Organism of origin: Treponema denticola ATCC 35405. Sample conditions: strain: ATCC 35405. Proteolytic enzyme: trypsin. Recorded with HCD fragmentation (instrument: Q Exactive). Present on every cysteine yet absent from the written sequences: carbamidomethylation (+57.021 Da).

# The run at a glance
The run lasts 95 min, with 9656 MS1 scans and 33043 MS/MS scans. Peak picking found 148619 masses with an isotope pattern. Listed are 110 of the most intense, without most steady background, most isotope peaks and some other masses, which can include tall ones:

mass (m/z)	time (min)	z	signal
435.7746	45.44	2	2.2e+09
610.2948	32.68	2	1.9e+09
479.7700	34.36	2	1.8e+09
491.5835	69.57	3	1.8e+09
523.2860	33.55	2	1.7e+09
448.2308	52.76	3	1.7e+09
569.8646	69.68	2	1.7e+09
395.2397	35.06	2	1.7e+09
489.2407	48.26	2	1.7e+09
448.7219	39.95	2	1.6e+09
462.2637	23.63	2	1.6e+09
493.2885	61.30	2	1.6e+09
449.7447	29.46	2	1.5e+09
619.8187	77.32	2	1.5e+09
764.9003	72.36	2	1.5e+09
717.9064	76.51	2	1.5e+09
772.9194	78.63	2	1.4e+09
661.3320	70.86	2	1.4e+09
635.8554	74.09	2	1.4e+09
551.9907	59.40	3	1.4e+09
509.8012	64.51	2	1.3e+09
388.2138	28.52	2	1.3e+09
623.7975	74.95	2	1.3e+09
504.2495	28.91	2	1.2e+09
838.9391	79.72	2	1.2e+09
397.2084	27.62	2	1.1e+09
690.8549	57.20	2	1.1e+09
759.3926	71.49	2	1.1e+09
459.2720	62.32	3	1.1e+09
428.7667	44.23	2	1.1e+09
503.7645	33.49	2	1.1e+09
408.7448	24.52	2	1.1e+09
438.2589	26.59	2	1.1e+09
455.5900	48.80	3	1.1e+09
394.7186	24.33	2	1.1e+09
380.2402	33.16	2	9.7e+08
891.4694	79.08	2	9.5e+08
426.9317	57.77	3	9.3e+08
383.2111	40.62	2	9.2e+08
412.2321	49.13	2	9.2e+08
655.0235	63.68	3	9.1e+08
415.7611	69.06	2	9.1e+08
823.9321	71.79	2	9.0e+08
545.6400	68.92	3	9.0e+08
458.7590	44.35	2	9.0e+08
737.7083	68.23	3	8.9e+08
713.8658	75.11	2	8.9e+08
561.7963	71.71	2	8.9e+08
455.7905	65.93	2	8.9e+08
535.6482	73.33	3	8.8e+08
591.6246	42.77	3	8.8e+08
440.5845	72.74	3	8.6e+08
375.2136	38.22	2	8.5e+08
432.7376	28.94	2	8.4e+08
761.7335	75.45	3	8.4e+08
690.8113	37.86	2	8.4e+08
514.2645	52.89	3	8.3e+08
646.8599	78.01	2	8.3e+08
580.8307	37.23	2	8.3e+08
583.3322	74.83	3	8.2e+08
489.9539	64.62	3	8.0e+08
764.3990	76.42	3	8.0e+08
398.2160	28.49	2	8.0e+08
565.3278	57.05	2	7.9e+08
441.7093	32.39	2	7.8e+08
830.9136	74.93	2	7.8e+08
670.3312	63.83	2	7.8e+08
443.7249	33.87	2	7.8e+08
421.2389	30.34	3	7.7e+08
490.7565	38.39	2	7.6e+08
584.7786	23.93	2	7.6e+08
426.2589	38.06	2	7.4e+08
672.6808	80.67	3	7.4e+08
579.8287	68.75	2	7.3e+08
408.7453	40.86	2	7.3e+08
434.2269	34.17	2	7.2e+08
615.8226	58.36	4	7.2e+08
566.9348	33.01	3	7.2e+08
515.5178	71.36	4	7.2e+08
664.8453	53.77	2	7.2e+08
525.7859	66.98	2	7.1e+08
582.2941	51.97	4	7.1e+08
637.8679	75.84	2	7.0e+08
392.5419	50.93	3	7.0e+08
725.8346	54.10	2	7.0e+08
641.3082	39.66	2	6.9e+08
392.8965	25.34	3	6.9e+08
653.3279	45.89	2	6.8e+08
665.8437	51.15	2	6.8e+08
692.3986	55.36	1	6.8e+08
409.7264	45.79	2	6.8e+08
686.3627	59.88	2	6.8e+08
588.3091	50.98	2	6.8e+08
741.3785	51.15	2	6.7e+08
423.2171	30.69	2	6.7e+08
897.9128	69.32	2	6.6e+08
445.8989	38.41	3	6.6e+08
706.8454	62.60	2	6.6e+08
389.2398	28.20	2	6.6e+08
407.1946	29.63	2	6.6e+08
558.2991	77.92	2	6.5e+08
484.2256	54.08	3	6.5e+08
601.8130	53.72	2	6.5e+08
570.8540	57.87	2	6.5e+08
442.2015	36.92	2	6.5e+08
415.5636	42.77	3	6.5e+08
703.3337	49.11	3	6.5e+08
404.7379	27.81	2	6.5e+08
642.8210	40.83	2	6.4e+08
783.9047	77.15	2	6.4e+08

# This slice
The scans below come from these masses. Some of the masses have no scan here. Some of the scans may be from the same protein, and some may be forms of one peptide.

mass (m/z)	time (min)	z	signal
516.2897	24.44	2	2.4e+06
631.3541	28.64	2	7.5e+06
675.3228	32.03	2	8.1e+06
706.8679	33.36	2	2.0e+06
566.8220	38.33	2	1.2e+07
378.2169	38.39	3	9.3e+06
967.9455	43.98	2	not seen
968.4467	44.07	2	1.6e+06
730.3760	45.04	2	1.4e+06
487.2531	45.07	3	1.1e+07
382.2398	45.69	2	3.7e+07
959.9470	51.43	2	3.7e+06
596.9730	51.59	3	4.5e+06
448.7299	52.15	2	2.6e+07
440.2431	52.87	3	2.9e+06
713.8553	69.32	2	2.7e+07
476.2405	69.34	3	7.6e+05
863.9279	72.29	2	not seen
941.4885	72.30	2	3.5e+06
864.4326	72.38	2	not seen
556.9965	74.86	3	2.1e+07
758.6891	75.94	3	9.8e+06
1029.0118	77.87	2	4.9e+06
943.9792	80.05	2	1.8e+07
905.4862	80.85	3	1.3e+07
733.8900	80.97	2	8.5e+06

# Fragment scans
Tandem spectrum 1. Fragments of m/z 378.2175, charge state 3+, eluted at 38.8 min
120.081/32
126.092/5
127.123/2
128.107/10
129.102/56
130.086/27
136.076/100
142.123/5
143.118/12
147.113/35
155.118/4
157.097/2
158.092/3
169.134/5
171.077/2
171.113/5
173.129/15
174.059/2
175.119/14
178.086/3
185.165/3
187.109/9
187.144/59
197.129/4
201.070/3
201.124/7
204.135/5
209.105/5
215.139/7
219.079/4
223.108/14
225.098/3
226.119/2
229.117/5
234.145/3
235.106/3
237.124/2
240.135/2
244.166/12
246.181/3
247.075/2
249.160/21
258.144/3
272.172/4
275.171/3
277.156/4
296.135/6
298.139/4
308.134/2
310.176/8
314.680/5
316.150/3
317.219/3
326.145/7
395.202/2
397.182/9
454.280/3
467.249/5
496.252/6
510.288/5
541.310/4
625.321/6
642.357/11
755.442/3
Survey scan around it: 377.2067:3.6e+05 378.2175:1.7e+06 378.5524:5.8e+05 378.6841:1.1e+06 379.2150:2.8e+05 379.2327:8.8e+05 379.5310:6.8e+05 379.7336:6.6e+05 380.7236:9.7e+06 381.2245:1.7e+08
Annotated peaks: 147.113 -> y1 +K | 246.181 -> y2 +V | 317.219 -> y3 +A | 454.280 -> y4 +H | 541.310 -> y5 +S | 642.357 -> y6 +T | 755.442 -> y7 +L | 215.139 -> b2 +TL | 129.102 -> y1-H2O | 130.086 -> y1-NH3 | 197.129 -> b2-H2O | 187.144 -> a2 | 143.118 -> internal-AV-CO | 171.113 -> internal-AV | 209.105 -> internal-HA | 225.098 -> internal-SH | 249.160 -> internal-LY-CO | 277.156 -> internal-LY | 296.135 -> internal-SHA | 308.134 -> internal-TSH-H2O | 326.145 -> internal-TSH | 395.202 -> internal-SHAV | 397.182 -> internal-TSHA | 136.076 -> Y immonium
Peptide candidates: {"TLYLTSHAVK": "99%"}

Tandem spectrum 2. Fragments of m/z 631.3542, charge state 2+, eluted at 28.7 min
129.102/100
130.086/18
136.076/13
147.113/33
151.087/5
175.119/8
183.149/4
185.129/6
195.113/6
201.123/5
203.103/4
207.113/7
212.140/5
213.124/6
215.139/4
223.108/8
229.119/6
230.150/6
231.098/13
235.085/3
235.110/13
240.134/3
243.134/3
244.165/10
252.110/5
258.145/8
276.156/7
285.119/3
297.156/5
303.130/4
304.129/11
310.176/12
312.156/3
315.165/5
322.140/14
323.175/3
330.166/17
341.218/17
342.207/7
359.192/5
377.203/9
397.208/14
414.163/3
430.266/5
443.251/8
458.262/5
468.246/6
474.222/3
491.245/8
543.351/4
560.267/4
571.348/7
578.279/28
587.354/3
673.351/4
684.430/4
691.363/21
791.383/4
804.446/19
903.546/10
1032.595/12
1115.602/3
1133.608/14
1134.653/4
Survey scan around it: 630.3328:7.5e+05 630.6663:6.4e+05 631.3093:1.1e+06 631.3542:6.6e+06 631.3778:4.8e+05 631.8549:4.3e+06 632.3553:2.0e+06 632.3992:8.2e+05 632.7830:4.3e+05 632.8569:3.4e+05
Annotated peaks: 147.113 -> y1 +K | 276.156 -> y2 +E | 377.203 -> y3 +T | 491.245 -> y4 +N | 578.279 -> y5 +S | 691.363 -> y6 +I | 804.446 -> y7 +I | 1133.608 -> y10 +TEV | 230.150 -> b2 +KT | 359.192 -> b3 +E | 458.262 -> b4 +V | 571.348 -> b5 +I | 684.430 -> b6 +I | 443.251 -> b8++ +SN | 1115.602 -> b10 +TE | 129.102 -> y1-H2O | 130.086 -> y1-NH3 | 258.145 -> y2-H2O | 474.222 -> y4-NH3 | 560.267 -> y5-H2O | 673.351 -> y6-H2O | 212.140 -> b2-H2O | 213.124 -> b2-NH3 | 430.266 -> a4 | 543.351 -> a5 | 285.119 -> internal-SNT-H2O | 297.156 -> internal-ISN-H2O | 303.130 -> internal-SNT | 312.156 -> internal-TEV-H2O | 315.165 -> internal-ISN | 330.166 -> internal-TEV
Peptide candidates: {"KTEVIISNTEK": "99%"}

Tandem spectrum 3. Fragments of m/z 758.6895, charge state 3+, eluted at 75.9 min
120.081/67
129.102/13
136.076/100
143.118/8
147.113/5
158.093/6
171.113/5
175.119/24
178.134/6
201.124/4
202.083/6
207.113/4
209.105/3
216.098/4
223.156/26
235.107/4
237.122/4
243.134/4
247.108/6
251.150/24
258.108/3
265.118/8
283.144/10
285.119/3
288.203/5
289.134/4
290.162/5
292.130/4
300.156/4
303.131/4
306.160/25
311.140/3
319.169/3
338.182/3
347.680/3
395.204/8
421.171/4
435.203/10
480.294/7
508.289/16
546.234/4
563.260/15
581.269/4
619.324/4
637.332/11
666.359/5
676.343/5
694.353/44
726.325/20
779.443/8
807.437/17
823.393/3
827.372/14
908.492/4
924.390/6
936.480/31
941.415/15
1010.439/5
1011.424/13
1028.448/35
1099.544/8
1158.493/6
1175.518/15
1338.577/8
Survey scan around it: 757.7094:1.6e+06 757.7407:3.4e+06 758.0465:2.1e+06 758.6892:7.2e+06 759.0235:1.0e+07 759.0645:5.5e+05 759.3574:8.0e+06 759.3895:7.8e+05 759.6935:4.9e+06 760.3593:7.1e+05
Annotated peaks: 175.119 -> y1 +R | 306.160 -> y2 +M | 435.203 -> y3 +E | 563.260 -> y4 +Q | 726.325 -> y5 +Y | 827.372 -> y6 +T | 941.415 -> y7 +N | 1028.448 -> y8 +S | 1175.518 -> y9 +F | 1338.577 -> y10 +Y | 251.150 -> b2 +HI | 338.182 -> b3 +S | 395.204 -> b4 +G | 508.289 -> b5 +L | 637.332 -> b6 +E | 319.169 -> b6++ | 694.353 -> b7 +G | 347.680 -> b7++ | 807.437 -> b8 +I | 936.480 -> b9 +E | 1099.544 -> b10 +Y | 158.093 -> y1-NH3 | 289.134 -> y2-NH3 | 546.234 -> y4-NH3 | 924.390 -> y7-NH3 | 1010.439 -> y8-H2O | 1011.424 -> y8-NH3 | 1158.493 -> y9-NH3 | 619.324 -> b6-H2O | 676.343 -> b7-H2O | 223.156 -> a2 | 480.294 -> a5 | 666.359 -> a7 | 779.443 -> a8 | 143.118 -> internal-GL-CO | 171.113 -> internal-GL | 201.124 -> internal-IS | 202.083 -> internal-SN | 207.113 -> internal-FS-CO | 216.098 -> internal-NT | 235.107 -> internal-FS | 237.122 -> internal-TY-CO | 243.134 -> internal-LE | 247.108 -> internal-TY-H2O | 258.108 -> internal-QE | 265.118 -> internal-TY | 283.144 -> internal-YF-CO | 285.119 -> internal-SNT-H2O | 292.130 -> internal-YQ | 300.156 -> internal-GLE | 303.131 -> internal-SNT | 311.140 -> internal-YF | 421.171 -> internal-YQE | 120.081 -> F immonium | 136.076 -> Y immonium
Peptide candidates: {"HISGLEGIEYFSNTYQEMR": "99%"}

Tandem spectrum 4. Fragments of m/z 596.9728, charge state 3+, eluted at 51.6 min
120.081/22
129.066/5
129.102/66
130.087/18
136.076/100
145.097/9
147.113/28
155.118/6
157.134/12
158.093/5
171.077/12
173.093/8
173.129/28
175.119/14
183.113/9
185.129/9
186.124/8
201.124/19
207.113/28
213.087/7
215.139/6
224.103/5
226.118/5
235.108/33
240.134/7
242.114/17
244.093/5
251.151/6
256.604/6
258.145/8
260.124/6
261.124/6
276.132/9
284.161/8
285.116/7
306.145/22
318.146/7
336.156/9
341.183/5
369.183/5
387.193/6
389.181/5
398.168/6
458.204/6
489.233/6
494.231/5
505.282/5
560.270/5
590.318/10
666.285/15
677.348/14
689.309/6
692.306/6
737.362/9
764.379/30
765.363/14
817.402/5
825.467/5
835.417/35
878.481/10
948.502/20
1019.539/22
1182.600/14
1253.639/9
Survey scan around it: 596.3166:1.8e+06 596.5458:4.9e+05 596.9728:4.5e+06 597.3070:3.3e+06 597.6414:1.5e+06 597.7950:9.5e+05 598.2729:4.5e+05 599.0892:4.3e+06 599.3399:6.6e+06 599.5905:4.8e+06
Annotated peaks: 147.113 -> y1 +K | 590.318 -> y5 | 677.348 -> y6 +S | 764.379 -> y7 +S | 835.417 -> y8 +A | 948.502 -> y9 +L | 1019.539 -> y10 +A | 1182.600 -> y11 +Y | 1253.639 -> y12 +A | 201.124 -> b2 +IS | 129.102 -> y1-H2O | 130.087 -> y1-NH3 | 258.145 -> y2-H2O | 387.193 -> y3-H2O | 817.402 -> y8-H2O | 183.113 -> b2-H2O | 284.161 -> b3-H2O | 173.129 -> a2 | 145.097 -> internal-TA-CO | 157.134 -> internal-AL-CO | 173.093 -> internal-TA | 185.129 -> internal-AL | 186.124 -> internal-GK | 207.113 -> internal-AY-CO | 235.108 -> internal-AY | 242.114 -> internal-STA-H2O | 260.124 -> internal-STA | 306.145 -> internal-AYA | 318.146 -> internal-TAY-H2O | 336.156 -> internal-TAY | 136.076 -> Y immonium
Peptide candidates: {"ISTAYAYALASSGKEEK": "99%"}

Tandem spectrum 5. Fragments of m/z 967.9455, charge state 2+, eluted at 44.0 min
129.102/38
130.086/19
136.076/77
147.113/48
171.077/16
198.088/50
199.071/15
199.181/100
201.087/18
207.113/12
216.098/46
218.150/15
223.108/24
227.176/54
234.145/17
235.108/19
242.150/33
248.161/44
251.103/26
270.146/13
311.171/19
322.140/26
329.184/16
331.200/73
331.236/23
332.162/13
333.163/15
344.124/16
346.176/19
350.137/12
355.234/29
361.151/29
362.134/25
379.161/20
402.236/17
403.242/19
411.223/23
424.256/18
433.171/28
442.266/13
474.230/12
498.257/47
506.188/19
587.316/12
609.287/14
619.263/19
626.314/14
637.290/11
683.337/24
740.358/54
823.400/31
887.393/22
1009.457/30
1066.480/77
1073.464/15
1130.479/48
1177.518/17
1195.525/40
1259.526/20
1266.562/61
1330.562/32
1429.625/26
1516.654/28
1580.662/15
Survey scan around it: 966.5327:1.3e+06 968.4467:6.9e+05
Annotated peaks: 147.113 -> y1 +K | 248.161 -> y2 +T | 411.223 -> y3 +Y | 498.257 -> y4 +S | 626.314 -> y5 +Q | 683.337 -> y6 +G | 740.358 -> y7 +G | 887.393 -> y8 +M[+15.9949] | 1073.464 -> y10 +GE | 1130.479 -> y11 +G | 1259.526 -> y12 +E | 1330.562 -> y13 +A | 1580.662 -> y15 +SY | 227.176 -> b2 +LL | 355.234 -> b3 +Q | 442.266 -> b4 +S | 1195.525 -> b11 | 129.102 -> y1-H2O | 130.086 -> y1-NH3 | 609.287 -> y5-NH3 | 823.400 -> y8-CH4SO | 1009.457 -> y10-CH4SO | 1066.480 -> y11-CH4SO | 1266.562 -> y13-CH4SO | 1429.625 -> y14-CH4SO | 1516.654 -> y15-CH4SO | 424.256 -> b4-H2O | 587.316 -> b5-H2O | 1177.518 -> b11-H2O | 199.181 -> a2 | 198.088 -> internal-QS-H2O | 201.087 -> internal-AE | 207.113 -> internal-YA-CO | 216.098 -> internal-QS | 223.108 -> internal-SY-CO | 235.108 -> internal-YA | 242.150 -> internal-LQ | 251.103 -> internal-SY | 311.171 -> internal-LQS-H2O | 322.140 -> internal-SYA | 329.184 -> internal-LQS | 361.151 -> internal-QSY-H2O | 379.161 -> internal-QSY | 136.076 -> Y immonium
Peptide candidates: {"LLQSYAEGGEM[+15.9949]GGQSYTK": "99%"}

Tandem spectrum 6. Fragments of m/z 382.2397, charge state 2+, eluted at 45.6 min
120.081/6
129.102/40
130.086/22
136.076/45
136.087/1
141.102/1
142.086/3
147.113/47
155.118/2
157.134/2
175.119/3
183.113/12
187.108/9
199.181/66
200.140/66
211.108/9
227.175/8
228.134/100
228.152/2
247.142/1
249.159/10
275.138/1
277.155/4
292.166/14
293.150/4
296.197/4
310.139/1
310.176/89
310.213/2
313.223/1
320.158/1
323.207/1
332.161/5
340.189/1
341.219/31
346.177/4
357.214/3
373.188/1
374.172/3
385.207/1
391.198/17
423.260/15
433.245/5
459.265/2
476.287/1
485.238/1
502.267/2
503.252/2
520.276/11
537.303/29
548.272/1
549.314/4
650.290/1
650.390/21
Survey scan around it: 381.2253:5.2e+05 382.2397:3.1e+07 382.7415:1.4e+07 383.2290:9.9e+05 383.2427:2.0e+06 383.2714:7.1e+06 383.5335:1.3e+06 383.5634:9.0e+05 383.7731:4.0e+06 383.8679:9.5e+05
Annotated peaks: 147.113 -> y1 +K | 310.176 -> y2 +Y | 537.303 -> y5 +VAG | 650.390 -> y6 +L | 227.175 -> b2 +LL | 129.102 -> y1-H2O | 130.086 -> y1-NH3 | 292.166 -> y2-H2O | 293.150 -> y2-NH3 | 211.108 -> y4-NH3++ | 520.276 -> y5-NH3 | 199.181 -> a2 | 228.134 -> internal-VAG | 341.219 -> internal-LVAG | 391.198 -> internal-VAGY | 136.076 -> Y immonium
Peptide candidates: {"LLVAGYK": "35%"}

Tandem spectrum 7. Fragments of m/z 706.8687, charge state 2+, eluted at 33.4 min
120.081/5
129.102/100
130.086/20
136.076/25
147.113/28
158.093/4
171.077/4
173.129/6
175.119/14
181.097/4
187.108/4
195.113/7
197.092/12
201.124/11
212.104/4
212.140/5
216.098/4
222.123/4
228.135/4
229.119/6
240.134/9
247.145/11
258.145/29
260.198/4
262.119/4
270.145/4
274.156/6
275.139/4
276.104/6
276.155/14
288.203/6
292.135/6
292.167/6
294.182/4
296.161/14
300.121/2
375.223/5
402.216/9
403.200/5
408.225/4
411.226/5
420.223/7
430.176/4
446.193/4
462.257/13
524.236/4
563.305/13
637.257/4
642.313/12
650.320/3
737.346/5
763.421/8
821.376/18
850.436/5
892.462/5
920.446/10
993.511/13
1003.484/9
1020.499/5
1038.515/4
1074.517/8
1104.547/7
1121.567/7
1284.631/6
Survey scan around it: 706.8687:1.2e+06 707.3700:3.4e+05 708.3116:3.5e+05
Annotated peaks: 147.113 -> y1 +K | 276.155 -> y2 +E | 375.223 -> y3 +V | 462.257 -> y4 +S | 563.305 -> y5 +T | 763.421 -> y7 +SL | 892.462 -> y8 +E | 993.511 -> y9 +T | 1121.567 -> y10 +Q | 1284.631 -> y11 +Y | 292.167 -> b2 +KY | 420.223 -> b3 +Q | 650.320 -> b5 +TE | 737.346 -> b6 +S | 850.436 -> b7 +L | 1038.515 -> b9 +TS | 129.102 -> y1-H2O | 130.086 -> y1-NH3 | 258.145 -> y2-H2O | 1104.547 -> y10-NH3 | 274.156 -> b2-H2O | 275.139 -> b2-NH3 | 402.216 -> b3-H2O | 403.200 -> b3-NH3 | 1020.499 -> b9-H2O | 173.129 -> internal-SL-CO | 187.108 -> internal-SV | 201.124 -> internal-SL | 229.119 -> internal-VE | 136.076 -> Y immonium
Peptide candidates: {"KYQTESLTSVEK": "99%"}

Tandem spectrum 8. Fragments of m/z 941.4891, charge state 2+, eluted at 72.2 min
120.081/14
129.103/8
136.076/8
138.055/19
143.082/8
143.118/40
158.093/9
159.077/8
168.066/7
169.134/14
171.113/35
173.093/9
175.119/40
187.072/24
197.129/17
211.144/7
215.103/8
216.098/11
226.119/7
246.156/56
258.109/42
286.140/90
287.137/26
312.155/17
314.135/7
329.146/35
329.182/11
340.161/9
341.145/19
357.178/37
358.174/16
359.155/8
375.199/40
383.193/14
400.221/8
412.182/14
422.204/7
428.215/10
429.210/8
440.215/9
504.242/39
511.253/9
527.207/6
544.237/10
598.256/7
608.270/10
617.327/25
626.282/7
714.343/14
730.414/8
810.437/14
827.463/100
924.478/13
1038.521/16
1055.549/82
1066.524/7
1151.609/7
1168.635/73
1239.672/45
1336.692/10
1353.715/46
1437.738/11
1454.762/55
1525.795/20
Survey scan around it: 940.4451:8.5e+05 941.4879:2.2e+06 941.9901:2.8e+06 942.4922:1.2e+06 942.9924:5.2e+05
Annotated peaks: 175.119 -> y1 +R | 246.156 -> y2 +A | 375.199 -> y3 +E | 504.242 -> y4 +E | 617.327 -> y5 +L | 730.414 -> y6 +L | 827.463 -> y7 +P | 1055.549 -> y9 +NN | 1168.635 -> y10 +L | 1239.672 -> y11 +A | 1353.715 -> y12 +N | 1454.762 -> y13 +T | 1525.795 -> y14 +A | 171.113 -> b2 +AV | 286.140 -> b3 +D | 357.178 -> b4 +A | 428.215 -> b5 +A | 714.343 -> b8 +TNA | 158.093 -> y1-NH3 | 358.174 -> y3-NH3 | 810.437 -> y7-NH3 | 924.478 -> y8-NH3 | 1038.521 -> y9-NH3 | 1151.609 -> y10-NH3 | 1336.692 -> y12-NH3 | 1437.738 -> y13-NH3 | 511.253 -> b6-H2O | 626.282 -> b7-NH3 | 143.118 -> a2 | 329.182 -> a4 | 400.221 -> a5 | 143.082 -> internal-AA | 159.077 -> internal-DA-CO | 173.093 -> internal-AT | 187.072 -> internal-DA | 211.144 -> internal-PL | 215.103 -> internal-VD | 216.098 -> internal-TN | 258.109 -> internal-DAA | 287.137 -> internal-ATN | 359.155 -> internal-DAAT
Peptide candidates: {"AVDAATNALNNPLLEEAR": "99%"}

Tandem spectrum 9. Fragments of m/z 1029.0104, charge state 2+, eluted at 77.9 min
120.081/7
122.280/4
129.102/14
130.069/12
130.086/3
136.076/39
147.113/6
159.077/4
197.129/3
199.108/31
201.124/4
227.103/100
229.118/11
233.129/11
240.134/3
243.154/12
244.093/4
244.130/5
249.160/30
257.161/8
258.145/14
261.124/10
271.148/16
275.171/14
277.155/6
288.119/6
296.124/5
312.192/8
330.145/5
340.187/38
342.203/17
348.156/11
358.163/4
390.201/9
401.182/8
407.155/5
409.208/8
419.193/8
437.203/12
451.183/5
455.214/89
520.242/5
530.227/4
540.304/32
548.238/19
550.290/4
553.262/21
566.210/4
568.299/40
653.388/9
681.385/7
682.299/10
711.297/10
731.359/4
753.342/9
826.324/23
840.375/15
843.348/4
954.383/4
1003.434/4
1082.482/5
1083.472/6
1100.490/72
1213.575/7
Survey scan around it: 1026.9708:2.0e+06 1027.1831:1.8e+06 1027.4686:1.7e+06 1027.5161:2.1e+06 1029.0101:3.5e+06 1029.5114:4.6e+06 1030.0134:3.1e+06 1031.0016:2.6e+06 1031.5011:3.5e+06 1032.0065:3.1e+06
Annotated peaks: 147.113 -> y1 +K | 275.171 -> y2 +Q | 390.201 -> y3 +D | 553.262 -> y4 +Y | 682.299 -> y5 +E | 753.342 -> y6 +A | 840.375 -> y7 +S | 1003.434 -> y8 +Y | 1100.490 -> y9 +P | 1213.575 -> y10 +I | 277.155 -> b2 +YI | 731.359 -> b6 | 129.102 -> y1-H2O | 130.086 -> y1-NH3 | 257.161 -> y2-H2O | 258.145 -> y2-NH3 | 1082.482 -> y9-H2O | 1083.472 -> y9-NH3 | 249.160 -> a2 | 288.119 -> internal-SAE | 330.145 -> internal-PYS-H2O | 340.187 -> internal-IPE | 342.203 -> internal-IDL | 348.156 -> internal-PYS | 358.163 -> internal-EID | 407.155 -> internal-YDQ | 419.193 -> internal-PYSA | 451.183 -> internal-YSAE | 455.214 -> internal-PEID | 548.238 -> internal-PYSAE | 568.299 -> internal-PEIDL | 681.385 -> internal-PEIDLI | 711.297 -> internal-PYSAEY | 136.076 -> Y immonium
Peptide candidates: {"YIPEIDLIPYSAEYDQK": "99%"}

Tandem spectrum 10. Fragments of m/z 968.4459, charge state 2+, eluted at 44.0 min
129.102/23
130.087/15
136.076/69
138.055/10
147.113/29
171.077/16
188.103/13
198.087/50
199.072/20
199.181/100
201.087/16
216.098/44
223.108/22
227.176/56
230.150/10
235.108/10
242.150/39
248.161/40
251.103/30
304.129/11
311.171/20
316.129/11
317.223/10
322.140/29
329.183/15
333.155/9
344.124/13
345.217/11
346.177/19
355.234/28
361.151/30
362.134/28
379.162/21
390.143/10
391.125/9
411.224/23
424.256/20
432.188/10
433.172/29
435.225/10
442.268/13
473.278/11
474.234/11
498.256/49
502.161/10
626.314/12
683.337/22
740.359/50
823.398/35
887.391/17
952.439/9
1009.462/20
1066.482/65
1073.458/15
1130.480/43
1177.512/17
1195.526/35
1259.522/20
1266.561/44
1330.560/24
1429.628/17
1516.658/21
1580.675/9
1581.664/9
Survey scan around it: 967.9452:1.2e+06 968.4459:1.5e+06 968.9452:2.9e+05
Annotated peaks: 147.113 -> y1 +K | 248.161 -> y2 +T | 411.224 -> y3 +Y | 498.256 -> y4 +S | 626.314 -> y5 +Q | 683.337 -> y6 +G | 740.359 -> y7 +G | 887.391 -> y8 +M[+15.9949] | 1073.458 -> y10 +GE | 1130.480 -> y11 +G | 1259.522 -> y12 +E | 1330.560 -> y13 +A | 227.176 -> b2 +LL | 355.234 -> b3 +Q | 442.268 -> b4 +S | 1195.526 -> b11 | 129.102 -> y1-H2O | 130.087 -> y1-NH3 | 230.150 -> y2-H2O | 823.398 -> y8-CH4SO | 952.439 -> y9-CH4SO | 1009.462 -> y10-CH4SO | 1066.482 -> y11-CH4SO | 1266.561 -> y13-CH4SO | 1429.628 -> y14-CH4SO | 1516.658 -> y15-CH4SO | 424.256 -> b4-H2O | 1177.512 -> b11-H2O | 199.181 -> a2 | 188.103 -> internal-QS-CO | 198.087 -> internal-QS-H2O | 201.087 -> internal-AE | 216.098 -> internal-QS | 223.108 -> internal-SY-CO | 235.108 -> internal-YA | 242.150 -> internal-LQ | 251.103 -> internal-SY | 304.129 -> internal-SYA-H2O | 311.171 -> internal-LQS-H2O | 322.140 -> internal-SYA | 329.183 -> internal-LQS | 361.151 -> internal-QSY-H2O | 379.162 -> internal-QSY | 390.143 -> internal-M[+15.9949]GGQ | 136.076 -> Y immonium
Peptide candidates: {"LLQSYAEGGEM[+15.9949]GGQSYTK isolated at M+1": "99%"}

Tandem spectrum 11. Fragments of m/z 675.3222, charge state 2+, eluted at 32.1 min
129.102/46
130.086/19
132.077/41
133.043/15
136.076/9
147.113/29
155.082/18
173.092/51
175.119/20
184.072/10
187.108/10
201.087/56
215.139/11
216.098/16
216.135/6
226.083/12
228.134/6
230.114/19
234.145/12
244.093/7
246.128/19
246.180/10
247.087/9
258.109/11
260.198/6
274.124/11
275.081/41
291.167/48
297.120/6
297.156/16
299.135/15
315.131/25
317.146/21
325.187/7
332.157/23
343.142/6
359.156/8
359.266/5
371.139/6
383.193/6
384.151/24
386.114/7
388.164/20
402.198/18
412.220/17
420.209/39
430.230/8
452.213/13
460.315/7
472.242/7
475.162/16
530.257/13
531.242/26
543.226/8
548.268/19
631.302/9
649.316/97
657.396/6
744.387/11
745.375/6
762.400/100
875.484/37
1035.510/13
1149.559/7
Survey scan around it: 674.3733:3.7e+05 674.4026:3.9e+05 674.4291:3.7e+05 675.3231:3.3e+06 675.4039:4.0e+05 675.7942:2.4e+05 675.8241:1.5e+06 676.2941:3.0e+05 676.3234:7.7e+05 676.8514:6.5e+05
Annotated peaks: 147.113 -> y1 +K | 234.145 -> y2 +S | 291.167 -> y3 +G | 420.209 -> y4 +E | 548.268 -> y5 +Q | 649.316 -> y6 +T | 762.400 -> y7 +I | 875.484 -> y8 +I | 1035.510 -> y9 +C | 1149.559 -> y10 +N | 201.087 -> b2 +AE | 315.131 -> b3 +N | 475.162 -> b4 +C | 129.102 -> y1-H2O | 130.086 -> y1-NH3 | 216.135 -> y2-H2O | 402.198 -> y4-H2O | 530.257 -> y5-H2O | 531.242 -> y5-NH3 | 631.302 -> y6-H2O | 744.387 -> y7-H2O | 745.375 -> y7-NH3 | 297.120 -> b3-H2O | 173.092 -> a2 | 215.139 -> internal-IT | 216.098 -> internal-EN-CO | 226.083 -> internal-EN-H2O | 230.114 -> internal-TQ | 244.093 -> internal-EN | 246.128 -> internal-CI-CO | 247.087 -> internal-NC-CO | 258.109 -> internal-QE | 274.124 -> internal-CI | 275.081 -> internal-NC | 359.156 -> internal-TQE | 388.164 -> internal-NCI | 472.242 -> internal-ITQE | 133.043 -> C(cam) immonium
Peptide candidates: {"AENCIITQEGSK": "99%"}

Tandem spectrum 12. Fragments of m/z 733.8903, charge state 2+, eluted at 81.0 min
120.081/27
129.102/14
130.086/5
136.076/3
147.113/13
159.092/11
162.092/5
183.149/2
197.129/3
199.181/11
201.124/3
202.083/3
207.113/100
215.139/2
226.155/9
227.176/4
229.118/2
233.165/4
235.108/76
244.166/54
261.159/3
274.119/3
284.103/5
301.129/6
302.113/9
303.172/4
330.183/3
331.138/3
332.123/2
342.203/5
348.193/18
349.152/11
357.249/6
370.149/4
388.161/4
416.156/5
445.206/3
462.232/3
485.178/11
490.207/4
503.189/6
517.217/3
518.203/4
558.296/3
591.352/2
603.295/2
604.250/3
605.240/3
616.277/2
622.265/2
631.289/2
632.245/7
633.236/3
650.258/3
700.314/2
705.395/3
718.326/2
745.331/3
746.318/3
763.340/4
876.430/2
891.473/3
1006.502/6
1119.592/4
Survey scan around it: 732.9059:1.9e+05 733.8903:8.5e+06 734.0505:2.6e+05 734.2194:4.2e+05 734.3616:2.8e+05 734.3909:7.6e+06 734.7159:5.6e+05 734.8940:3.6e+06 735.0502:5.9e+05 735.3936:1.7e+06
Annotated peaks: 147.113 -> y1 +K | 244.166 -> y2 +P | 357.249 -> y3 +I | 591.352 -> y5 +SF | 705.395 -> y6 +N | 891.473 -> y7 +W | 1006.502 -> y8 +D | 1119.592 -> y9 +L | 235.108 -> b2 +SF | 348.193 -> b3 +L | 876.430 -> b7 | 129.102 -> y1-H2O | 130.086 -> y1-NH3 | 226.155 -> y2-H2O | 330.183 -> b3-H2O | 558.296 -> b5-H2O | 207.113 -> a2 | 199.181 -> internal-LL-CO | 201.124 -> internal-LD-CO | 202.083 -> internal-NS | 227.176 -> internal-LL | 229.118 -> internal-LD | 233.165 -> internal-FL-CO | 261.159 -> internal-FL | 274.119 -> internal-DW-CO | 301.129 -> internal-WN | 302.113 -> internal-DW | 342.203 -> internal-LLD | 349.152 -> internal-NSF | 370.149 -> internal-WNS-H2O | 388.161 -> internal-WNS | 416.156 -> internal-DWN | 462.232 -> internal-NSFI | 503.189 -> internal-DWNS | 120.081 -> F immonium | 159.092 -> W immonium
Peptide candidates: {"SFLLDWNSFIPK": "99%"}

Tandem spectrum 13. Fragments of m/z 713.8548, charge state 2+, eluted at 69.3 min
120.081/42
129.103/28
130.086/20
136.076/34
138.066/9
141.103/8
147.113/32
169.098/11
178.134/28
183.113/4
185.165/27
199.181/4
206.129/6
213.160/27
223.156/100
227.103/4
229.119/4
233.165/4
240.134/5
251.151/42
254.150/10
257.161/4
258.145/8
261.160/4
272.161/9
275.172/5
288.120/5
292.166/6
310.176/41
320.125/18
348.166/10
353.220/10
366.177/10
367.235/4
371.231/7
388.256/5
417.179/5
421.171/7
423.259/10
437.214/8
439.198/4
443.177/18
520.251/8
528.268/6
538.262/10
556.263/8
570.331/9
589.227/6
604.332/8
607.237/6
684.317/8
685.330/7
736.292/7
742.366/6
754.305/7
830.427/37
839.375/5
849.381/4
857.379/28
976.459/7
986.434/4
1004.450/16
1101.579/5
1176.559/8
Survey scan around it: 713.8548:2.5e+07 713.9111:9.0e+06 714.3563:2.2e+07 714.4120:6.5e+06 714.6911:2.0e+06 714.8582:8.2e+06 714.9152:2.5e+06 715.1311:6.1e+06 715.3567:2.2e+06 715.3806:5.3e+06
Annotated peaks: 147.113 -> y1 +K | 310.176 -> y2 +Y | 423.259 -> y3 +I | 570.331 -> y4 +F | 1176.559 -> y10 | 251.151 -> b2 +HI | 366.177 -> b3 +D | 437.214 -> b4 +A | 538.262 -> b5 +T | 685.330 -> b6 +F | 857.379 -> b8 +GD | 1004.450 -> b9 +F | 129.103 -> y1-H2O | 130.086 -> y1-NH3 | 292.166 -> y2-H2O | 348.166 -> b3-H2O | 520.251 -> b5-H2O | 839.375 -> b8-H2O | 986.434 -> b9-H2O | 223.156 -> a2 | 976.459 -> a9 | 229.119 -> internal-ID | 233.165 -> internal-FI-CO | 261.160 -> internal-FI | 288.120 -> internal-DAT | 320.125 -> internal-FGD | 421.171 -> internal-TFGD | 120.081 -> F immonium | 136.076 -> Y immonium
Peptide candidates: {"HIDATFGDFIYK": "99%"}
Probably mixed in: VLLSAIPETDLQK [z=2] - 213.160 -> b2 | 275.172 -> y2 | 388.256 -> y3 | 604.332 -> y5 | 830.427 -> y7 | 1101.579 -> y10

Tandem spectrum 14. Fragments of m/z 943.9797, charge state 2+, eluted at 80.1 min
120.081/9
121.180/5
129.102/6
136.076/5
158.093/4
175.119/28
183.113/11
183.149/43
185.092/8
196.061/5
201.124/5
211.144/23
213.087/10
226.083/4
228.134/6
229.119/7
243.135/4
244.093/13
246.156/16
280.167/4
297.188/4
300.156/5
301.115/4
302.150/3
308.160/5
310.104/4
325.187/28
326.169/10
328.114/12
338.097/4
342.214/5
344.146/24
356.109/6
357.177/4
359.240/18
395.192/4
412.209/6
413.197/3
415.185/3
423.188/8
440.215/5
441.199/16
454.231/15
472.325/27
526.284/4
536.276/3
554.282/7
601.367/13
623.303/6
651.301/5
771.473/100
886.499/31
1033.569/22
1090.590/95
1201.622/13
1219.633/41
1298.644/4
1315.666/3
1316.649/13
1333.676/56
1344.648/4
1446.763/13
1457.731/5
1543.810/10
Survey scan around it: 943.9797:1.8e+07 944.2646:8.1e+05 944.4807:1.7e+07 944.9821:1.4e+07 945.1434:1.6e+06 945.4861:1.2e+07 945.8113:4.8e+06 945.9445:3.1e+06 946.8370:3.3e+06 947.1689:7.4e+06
Annotated peaks: 175.119 -> y1 +R | 246.156 -> y2 +A | 359.240 -> y3 +L | 472.325 -> y4 +I | 601.367 -> y5 +E | 771.473 -> y7 +GL | 886.499 -> y8 +D | 1033.569 -> y9 +F | 1090.590 -> y10 +G | 1219.633 -> y11 +E | 1333.676 -> y12 +N | 1446.763 -> y13 +L | 1543.810 -> y14 +P | 229.119 -> b2 +ID | 344.146 -> b3 +D | 441.199 -> b4 +P | 554.282 -> b5 +L | 158.093 -> y1-NH3 | 342.214 -> y3-NH3 | 1201.622 -> y11-H2O | 1315.666 -> y12-H2O | 1316.649 -> y12-NH3 | 423.188 -> b4-H2O | 536.276 -> b5-H2O | 651.301 -> b6-NH3 | 201.124 -> a2 | 526.284 -> a5 | 183.149 -> internal-PL-CO | 185.092 -> internal-DP-CO | 211.144 -> internal-PL | 213.087 -> internal-DP | 226.083 -> internal-NE-H2O | 228.134 -> internal-LN | 243.135 -> internal-LE | 244.093 -> internal-NE | 300.156 -> internal-GLE | 301.115 -> internal-NEG | 325.187 -> internal-PLN | 326.169 -> internal-DPL | 328.114 -> internal-DDP | 357.177 -> internal-LNE | 415.185 -> internal-DGLE | 440.215 -> internal-DPLN | 454.231 -> internal-PLNE | 120.081 -> F immonium
Peptide candidates: {"IDDPLNEGFDGLEILAR": "99%"}

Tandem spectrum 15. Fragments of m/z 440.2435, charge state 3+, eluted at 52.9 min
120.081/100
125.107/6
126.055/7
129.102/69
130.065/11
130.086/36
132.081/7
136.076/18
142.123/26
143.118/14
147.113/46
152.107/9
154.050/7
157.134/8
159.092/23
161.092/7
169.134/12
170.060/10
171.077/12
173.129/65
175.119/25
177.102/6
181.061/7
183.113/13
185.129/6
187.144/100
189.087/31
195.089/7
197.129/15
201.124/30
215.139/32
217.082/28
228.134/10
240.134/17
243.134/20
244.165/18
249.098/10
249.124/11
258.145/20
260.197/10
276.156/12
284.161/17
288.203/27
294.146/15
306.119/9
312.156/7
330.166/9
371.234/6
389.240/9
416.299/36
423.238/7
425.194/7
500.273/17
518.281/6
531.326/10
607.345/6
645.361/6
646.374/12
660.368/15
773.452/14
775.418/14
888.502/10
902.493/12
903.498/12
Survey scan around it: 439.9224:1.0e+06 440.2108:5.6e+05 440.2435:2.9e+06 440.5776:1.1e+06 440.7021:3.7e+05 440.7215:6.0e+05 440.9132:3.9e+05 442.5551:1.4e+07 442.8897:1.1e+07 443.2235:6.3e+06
Annotated peaks: 147.113 -> y1 +K | 276.156 -> y2 +E | 389.240 -> y3 +I | 518.281 -> y4 +E | 646.374 -> y5 +K | 775.418 -> y6 +E | 888.502 -> y7 +L | 215.139 -> b2 +TI | 129.102 -> y1-H2O | 130.086 -> y1-NH3 | 258.145 -> y2-H2O | 500.273 -> y4-H2O | 197.129 -> b2-H2O | 284.161 -> b3-H2O | 187.144 -> a2 | 312.156 -> internal-ISE-H2O | 330.166 -> internal-ISE
Peptide candidates: {"TISELEKEIEK": "99%"}
Probably mixed in: LTSLEIEDLRK [z=3] - 416.299 -> y3 | 531.326 -> y4 | 660.368 -> y5 | 773.452 -> y6 | 902.493 -> y7

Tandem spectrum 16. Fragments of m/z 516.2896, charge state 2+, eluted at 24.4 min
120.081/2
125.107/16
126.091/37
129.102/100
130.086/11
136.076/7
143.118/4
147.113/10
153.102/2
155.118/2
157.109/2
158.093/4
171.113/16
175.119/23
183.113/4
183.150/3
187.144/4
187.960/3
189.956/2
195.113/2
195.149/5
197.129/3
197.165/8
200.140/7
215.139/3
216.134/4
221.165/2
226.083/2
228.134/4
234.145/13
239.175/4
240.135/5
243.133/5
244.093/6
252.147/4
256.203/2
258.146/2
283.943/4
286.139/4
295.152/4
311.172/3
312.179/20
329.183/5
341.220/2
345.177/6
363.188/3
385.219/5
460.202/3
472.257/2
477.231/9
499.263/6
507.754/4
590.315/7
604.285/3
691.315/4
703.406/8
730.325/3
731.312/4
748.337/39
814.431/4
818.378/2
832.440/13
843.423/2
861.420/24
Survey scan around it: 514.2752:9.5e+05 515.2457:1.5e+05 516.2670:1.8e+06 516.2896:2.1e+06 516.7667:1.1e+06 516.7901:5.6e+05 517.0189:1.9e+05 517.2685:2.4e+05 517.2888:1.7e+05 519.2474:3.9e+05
Annotated peaks: 147.113 -> y1 +K | 234.145 -> y2 +S | 363.188 -> y3 +E | 477.231 -> y4 +N | 590.315 -> y5 +L | 703.406 -> y6 +L | 832.440 -> y7 +E | 200.140 -> b2 +AK | 329.183 -> b3 +E | 129.102 -> y1-H2O | 130.086 -> y1-NH3 | 216.134 -> y2-H2O | 345.177 -> y3-H2O | 460.202 -> y4-NH3 | 814.431 -> y7-H2O | 472.257 -> y8-NH3++ | 183.113 -> b2-NH3 | 311.172 -> b3-H2O | 341.220 -> internal-LLN
Peptide candidates: {"AKELLNESK": "99%"}

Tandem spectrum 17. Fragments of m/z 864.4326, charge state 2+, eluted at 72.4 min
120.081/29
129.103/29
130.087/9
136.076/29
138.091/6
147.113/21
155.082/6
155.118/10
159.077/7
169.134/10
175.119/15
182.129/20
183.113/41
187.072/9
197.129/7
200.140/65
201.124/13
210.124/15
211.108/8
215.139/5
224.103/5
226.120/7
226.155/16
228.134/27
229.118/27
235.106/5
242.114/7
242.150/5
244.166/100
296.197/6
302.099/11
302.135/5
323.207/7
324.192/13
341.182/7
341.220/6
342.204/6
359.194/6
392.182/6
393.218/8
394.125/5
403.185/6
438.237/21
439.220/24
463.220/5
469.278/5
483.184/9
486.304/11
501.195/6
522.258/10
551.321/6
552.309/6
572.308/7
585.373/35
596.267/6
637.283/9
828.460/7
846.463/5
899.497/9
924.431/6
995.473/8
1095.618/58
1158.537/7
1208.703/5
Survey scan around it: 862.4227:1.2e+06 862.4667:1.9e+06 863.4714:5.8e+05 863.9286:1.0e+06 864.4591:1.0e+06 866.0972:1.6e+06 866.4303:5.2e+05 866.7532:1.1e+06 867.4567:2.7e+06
Annotated peaks: 147.113 -> y1 +K | 244.166 -> y2 +P | 359.194 -> y3 +D | 522.258 -> y4 +Y | 637.283 -> y5 +D | 924.431 -> y8 +TSV | 995.473 -> y9 +A | 1158.537 -> y10 +Y | 228.134 -> b2 +QV | 341.220 -> b3 +L | 129.103 -> y1-H2O | 130.087 -> y1-NH3 | 226.155 -> y2-H2O | 341.182 -> y3-H2O | 210.124 -> b2-H2O | 211.108 -> b2-NH3 | 323.207 -> b3-H2O | 324.192 -> b3-NH3 | 438.237 -> b4-H2O | 439.220 -> b4-NH3 | 551.321 -> b5-H2O | 552.309 -> b5-NH3 | 200.140 -> a2 | 201.124 -> internal-LD-CO | 229.118 -> internal-LD | 235.106 -> internal-YA | 302.135 -> internal-SVD | 342.204 -> internal-LDL | 392.182 -> internal-DLY | 394.125 -> internal-DYD | 403.185 -> internal-TSVD | 463.220 -> internal-DLYA | 136.076 -> Y immonium
Peptide candidates: {"QVLDLYATSVDYDPK isolated at M+1": "99%"}

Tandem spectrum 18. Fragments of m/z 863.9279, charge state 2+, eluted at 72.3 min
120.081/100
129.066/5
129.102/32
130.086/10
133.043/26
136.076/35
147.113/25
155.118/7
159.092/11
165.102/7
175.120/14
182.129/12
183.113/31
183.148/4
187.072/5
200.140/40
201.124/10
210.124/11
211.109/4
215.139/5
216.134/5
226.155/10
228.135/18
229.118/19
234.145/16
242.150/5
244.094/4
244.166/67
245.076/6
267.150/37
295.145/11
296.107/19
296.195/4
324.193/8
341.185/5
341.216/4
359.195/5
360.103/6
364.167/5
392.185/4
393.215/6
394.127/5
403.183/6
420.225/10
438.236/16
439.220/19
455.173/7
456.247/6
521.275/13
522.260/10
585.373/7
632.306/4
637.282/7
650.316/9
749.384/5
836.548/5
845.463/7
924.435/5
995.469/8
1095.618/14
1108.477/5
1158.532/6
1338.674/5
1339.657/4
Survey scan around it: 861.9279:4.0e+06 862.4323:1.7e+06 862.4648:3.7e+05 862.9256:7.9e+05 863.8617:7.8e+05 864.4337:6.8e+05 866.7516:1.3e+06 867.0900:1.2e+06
Annotated peaks: 147.113 -> y1 +K | 244.166 -> y2 +P | 359.195 -> y3 +D | 522.260 -> y4 +Y | 637.282 -> y5 +D | 924.435 -> y8 +TSV | 995.469 -> y9 +A | 1158.532 -> y10 +Y | 228.135 -> b2 +QV | 341.216 -> b3 +L | 456.247 -> b4 +D | 129.102 -> y1-H2O | 130.086 -> y1-NH3 | 226.155 -> y2-H2O | 341.185 -> y3-H2O | 210.124 -> b2-H2O | 211.109 -> b2-NH3 | 324.193 -> b3-NH3 | 438.236 -> b4-H2O | 439.220 -> b4-NH3 | 200.140 -> a2 | 392.185 -> internal-DLY | 394.127 -> internal-DYD | 403.183 -> internal-TSVD | 136.076 -> Y immonium
Peptide candidates: {"QVLDLYATSVDYDPK": "99%"}

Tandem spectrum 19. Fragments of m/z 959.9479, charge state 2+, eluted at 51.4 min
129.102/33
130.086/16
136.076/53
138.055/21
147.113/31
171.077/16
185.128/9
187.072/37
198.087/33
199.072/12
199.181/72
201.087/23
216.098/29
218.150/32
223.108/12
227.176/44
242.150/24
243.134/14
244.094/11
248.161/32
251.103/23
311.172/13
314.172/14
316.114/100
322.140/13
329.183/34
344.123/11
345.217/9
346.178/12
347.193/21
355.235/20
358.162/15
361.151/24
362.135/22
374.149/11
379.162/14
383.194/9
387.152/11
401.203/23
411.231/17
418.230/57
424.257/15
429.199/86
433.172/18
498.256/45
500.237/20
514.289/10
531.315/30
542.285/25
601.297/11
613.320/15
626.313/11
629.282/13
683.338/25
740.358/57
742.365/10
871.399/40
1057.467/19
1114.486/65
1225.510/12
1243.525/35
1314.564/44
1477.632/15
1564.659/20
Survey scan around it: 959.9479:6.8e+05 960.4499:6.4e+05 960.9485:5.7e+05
Against scan 5, this peptide measures about 16.00 Da lighter. Shared peaks include that scan's b2, b3, y1, y2, y4, y5, y6 and y7. Moved by the same mass: scan 5's y8 to 871.399, y10 to 1057.467, y11 to 1114.486, y12 to 1243.525, y13 to 1314.564.
Annotated peaks: 147.113 -> y1 +K | 248.161 -> y2 +T | 498.256 -> y4 +SY | 626.313 -> y5 +Q | 683.338 -> y6 +G | 740.358 -> y7 +G | 871.399 -> y8 +M | 1057.467 -> y10 +GE | 1114.486 -> y11 +G | 1243.525 -> y12 +E | 1314.564 -> y13 +A | 1477.632 -> y14 +Y | 1564.659 -> y15 +S | 227.176 -> b2 +LL | 355.235 -> b3 +Q | 129.102 -> y1-H2O | 130.086 -> y1-NH3 | 1225.510 -> y12-H2O | 424.257 -> b4-H2O | 199.181 -> a2 | 187.072 -> internal-EG | 198.087 -> internal-QS-H2O | 201.087 -> internal-AE | 216.098 -> internal-QS | 223.108 -> internal-SY-CO | 242.150 -> internal-LQ | 244.094 -> internal-EGG | 251.103 -> internal-SY | 311.172 -> internal-LQS-H2O | 322.140 -> internal-SYA | 329.183 -> internal-LQS | 361.151 -> internal-QSY-H2O | 374.149 -> internal-MGGQ | 379.162 -> internal-QSY | 136.076 -> Y immonium
Peptide candidates: {"LLQSYAEGGEMGGQSYTK": "99%"}

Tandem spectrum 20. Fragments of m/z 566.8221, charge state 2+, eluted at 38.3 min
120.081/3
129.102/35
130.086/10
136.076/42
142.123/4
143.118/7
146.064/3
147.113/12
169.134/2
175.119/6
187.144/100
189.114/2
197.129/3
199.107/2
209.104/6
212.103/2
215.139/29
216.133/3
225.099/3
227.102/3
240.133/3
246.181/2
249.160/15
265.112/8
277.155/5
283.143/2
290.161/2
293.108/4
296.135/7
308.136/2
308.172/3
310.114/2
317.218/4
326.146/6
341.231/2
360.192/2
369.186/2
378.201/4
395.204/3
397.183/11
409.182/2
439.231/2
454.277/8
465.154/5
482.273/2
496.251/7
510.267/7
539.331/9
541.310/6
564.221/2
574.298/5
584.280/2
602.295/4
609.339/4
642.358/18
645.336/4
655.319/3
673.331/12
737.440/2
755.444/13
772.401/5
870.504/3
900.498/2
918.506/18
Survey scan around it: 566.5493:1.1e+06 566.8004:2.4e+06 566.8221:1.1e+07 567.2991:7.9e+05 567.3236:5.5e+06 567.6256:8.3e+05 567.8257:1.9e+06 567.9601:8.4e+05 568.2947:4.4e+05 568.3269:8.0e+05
Same neutral mass as scan 1, at another charge and at about the same time. Shared peaks include that scan's b2, y1, y2, y3, y4, y5, y6 and y7.
Annotated peaks: 147.113 -> y1 +K | 246.181 -> y2 +V | 317.218 -> y3 +A | 454.277 -> y4 +H | 541.310 -> y5 +S | 642.358 -> y6 +T | 755.444 -> y7 +L | 918.506 -> y8 +Y | 215.139 -> b2 +TL | 378.201 -> b3 +Y | 129.102 -> y1-H2O | 130.086 -> y1-NH3 | 900.498 -> y8-H2O | 197.129 -> b2-H2O | 360.192 -> b3-H2O | 187.144 -> a2 | 209.104 -> internal-HA | 225.099 -> internal-SH | 249.160 -> internal-LY-CO | 277.155 -> internal-LY | 296.135 -> internal-SHA | 308.136 -> internal-TSH-H2O | 308.172 -> internal-HAV | 326.146 -> internal-TSH | 395.204 -> internal-SHAV | 397.183 -> internal-TSHA | 439.231 -> internal-LTSH | 136.076 -> Y immonium
Peptide candidates: {"TLYLTSHAVK": "99%"}

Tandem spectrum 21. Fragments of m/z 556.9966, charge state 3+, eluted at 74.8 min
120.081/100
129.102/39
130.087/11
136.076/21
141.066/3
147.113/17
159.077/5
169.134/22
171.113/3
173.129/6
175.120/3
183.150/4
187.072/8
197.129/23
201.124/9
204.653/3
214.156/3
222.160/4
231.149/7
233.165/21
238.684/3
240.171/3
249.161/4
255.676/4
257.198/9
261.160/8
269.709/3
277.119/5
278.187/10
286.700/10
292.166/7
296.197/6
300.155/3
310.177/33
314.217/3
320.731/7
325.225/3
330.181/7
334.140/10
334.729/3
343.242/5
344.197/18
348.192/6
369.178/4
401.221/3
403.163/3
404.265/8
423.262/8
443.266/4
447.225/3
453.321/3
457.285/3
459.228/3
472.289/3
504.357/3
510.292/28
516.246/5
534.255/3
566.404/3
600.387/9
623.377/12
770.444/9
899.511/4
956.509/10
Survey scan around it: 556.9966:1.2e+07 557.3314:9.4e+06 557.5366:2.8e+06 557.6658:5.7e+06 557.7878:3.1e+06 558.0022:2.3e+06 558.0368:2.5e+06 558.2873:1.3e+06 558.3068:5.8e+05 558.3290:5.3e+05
Annotated peaks: 147.113 -> y1 +K | 310.177 -> y2 +Y | 423.262 -> y3 +L | 510.292 -> y4 +S | 623.377 -> y5 +I | 770.444 -> y6 +F | 956.509 -> y8 +GE | 257.198 -> b2 +KK | 129.102 -> b2++ | 453.321 -> b4 +PV | 600.387 -> b5 +F | 130.087 -> y1-NH3 | 292.166 -> y2-H2O | 240.171 -> b2-NH3 | 159.077 -> internal-GE-CO | 169.134 -> internal-PV-CO | 171.113 -> internal-LG | 173.129 -> internal-IS-CO | 187.072 -> internal-GE | 197.129 -> internal-PV | 201.124 -> internal-IS | 233.165 -> internal-FL-CO | 261.160 -> internal-FL | 277.119 -> internal-EF | 300.155 -> internal-LGE | 325.225 -> internal-KPV | 330.181 -> internal-FIS-H2O | 334.140 -> internal-GEF | 344.197 -> internal-PVF | 348.192 -> internal-FIS | 447.225 -> internal-FLGE | 457.285 -> internal-PVFL | 472.289 -> internal-KPVF | 120.081 -> F immonium | 136.076 -> Y immonium
Peptide candidates: {"KKPVFLGEFISLYK": "99%"}

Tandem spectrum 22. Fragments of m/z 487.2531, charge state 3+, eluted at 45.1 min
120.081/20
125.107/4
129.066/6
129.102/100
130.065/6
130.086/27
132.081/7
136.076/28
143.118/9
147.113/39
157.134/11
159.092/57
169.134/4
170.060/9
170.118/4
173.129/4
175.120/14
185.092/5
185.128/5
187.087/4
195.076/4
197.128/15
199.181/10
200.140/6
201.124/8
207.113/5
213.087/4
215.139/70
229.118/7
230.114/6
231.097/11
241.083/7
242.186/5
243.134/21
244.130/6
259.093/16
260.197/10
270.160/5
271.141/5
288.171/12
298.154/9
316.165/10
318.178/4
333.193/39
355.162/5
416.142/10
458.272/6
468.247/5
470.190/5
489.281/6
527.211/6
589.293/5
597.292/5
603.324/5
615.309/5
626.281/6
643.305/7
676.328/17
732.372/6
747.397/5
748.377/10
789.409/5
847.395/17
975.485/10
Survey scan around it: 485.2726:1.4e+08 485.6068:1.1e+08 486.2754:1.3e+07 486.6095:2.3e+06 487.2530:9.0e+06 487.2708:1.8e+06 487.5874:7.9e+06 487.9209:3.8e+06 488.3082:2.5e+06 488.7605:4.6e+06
Annotated peaks: 147.113 -> y1 +K | 333.193 -> y2 +W | 489.281 -> y4 +GV | 603.324 -> y5 +N | 732.372 -> y6 +E | 847.395 -> y7 +D | 975.485 -> y8 +K | 243.134 -> b2 +LE | 129.102 -> y1-H2O | 130.086 -> y1-NH3 | 316.165 -> y2-NH3 | 215.139 -> a2 | 271.141 -> internal-NGV | 416.142 -> internal-DENG | 159.092 -> W immonium
Peptide candidates: {"LEEIKDENGVWK": "99%"}

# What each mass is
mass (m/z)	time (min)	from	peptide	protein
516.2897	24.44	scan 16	AKELLNESK	Uncharacterized protein (Q73M96)
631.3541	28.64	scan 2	KTEVIISNTEK	Lipoprotein (Q73L49)
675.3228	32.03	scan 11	AENCIITQEGSK	Lipoprotein (Q73L49)
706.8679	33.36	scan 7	KYQTESLTSVEK	Cell filamentation protein Fic (Q73QS6)
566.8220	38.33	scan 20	TLYLTSHAVK	Uncharacterized protein (Q73JM5)
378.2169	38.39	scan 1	TLYLTSHAVK	Uncharacterized protein (Q73JM5)
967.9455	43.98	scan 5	LLQSYAEGGEM[+15.9949]GGQSYTK	Lipoprotein (Q73L49)
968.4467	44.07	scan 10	LLQSYAEGGEM[+15.9949]GGQSYTK isolated at M+1	Lipoprotein (Q73L49)
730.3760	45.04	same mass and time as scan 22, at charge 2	LEEIKDENGVWK	Lipoprotein (Q73L49)
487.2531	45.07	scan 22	LEEIKDENGVWK	Lipoprotein (Q73L49)
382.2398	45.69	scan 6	LLVAGYK (only a guess)	Lipoprotein (Q73L49), if the peptide is right
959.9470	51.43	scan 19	LLQSYAEGGEMGGQSYTK	Lipoprotein (Q73L49)
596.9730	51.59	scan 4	ISTAYAYALASSGKEEK	Uncharacterized protein (Q73M96)
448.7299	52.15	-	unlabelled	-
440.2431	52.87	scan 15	TISELEKEIEK	Uncharacterized protein (Q73M96)
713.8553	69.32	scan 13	HIDATFGDFIYK	Uncharacterized protein (Q73JM5)
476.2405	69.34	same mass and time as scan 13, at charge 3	HIDATFGDFIYK	Uncharacterized protein (Q73JM5)
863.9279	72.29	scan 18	QVLDLYATSVDYDPK	Cell filamentation protein Fic (Q73QS6)
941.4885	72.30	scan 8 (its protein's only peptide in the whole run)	AVDAATNALNNPLLEEAR	ftsZ (rests on one peptide)
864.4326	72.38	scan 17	QVLDLYATSVDYDPK isolated at M+1	Cell filamentation protein Fic (Q73QS6)
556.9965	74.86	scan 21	KKPVFLGEFISLYK	Uncharacterized protein (Q73JM5)
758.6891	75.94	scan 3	HISGLEGIEYFSNTYQEMR	Uncharacterized protein (Q73JM5)
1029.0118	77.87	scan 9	YIPEIDLIPYSAEYDQK	Lipoprotein (Q73L49)
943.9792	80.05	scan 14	IDDPLNEGFDGLEILAR	Uncharacterized protein (Q73JM5)
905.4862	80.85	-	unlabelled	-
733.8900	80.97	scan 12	SFLLDWNSFIPK	Lipoprotein (Q73L49)

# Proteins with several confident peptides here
- Scans 1, 3, 13, 14, 20 and 21: 5 peptides of Uncharacterized protein (TDE_2392, Q73JM5). These scans cover residues 22-35, 50-78 and 91-119 of its 225 residues.
- Scans 2, 5, 9, 10, 11, 12, 19 and 22: 6 peptides of Lipoprotein (TDE_2016, Q73L49). These scans cover residues 32-42, 60-71, 108-125, 179-207 and 261-272 of its 356 residues. Scan 6 may belong here too.
- Scans 4, 15 and 16: 3 peptides of Uncharacterized protein (TDE_1613, Q73M96). These scans cover residues 102-118, 153-161 and 172-182 of its 204 residues.
- Scans 7, 17 and 18: 2 peptides of Cell filamentation protein Fic (TDE_0367, Q73QS6). These scans cover residues 156-170 and 302-313 of its 339 residues.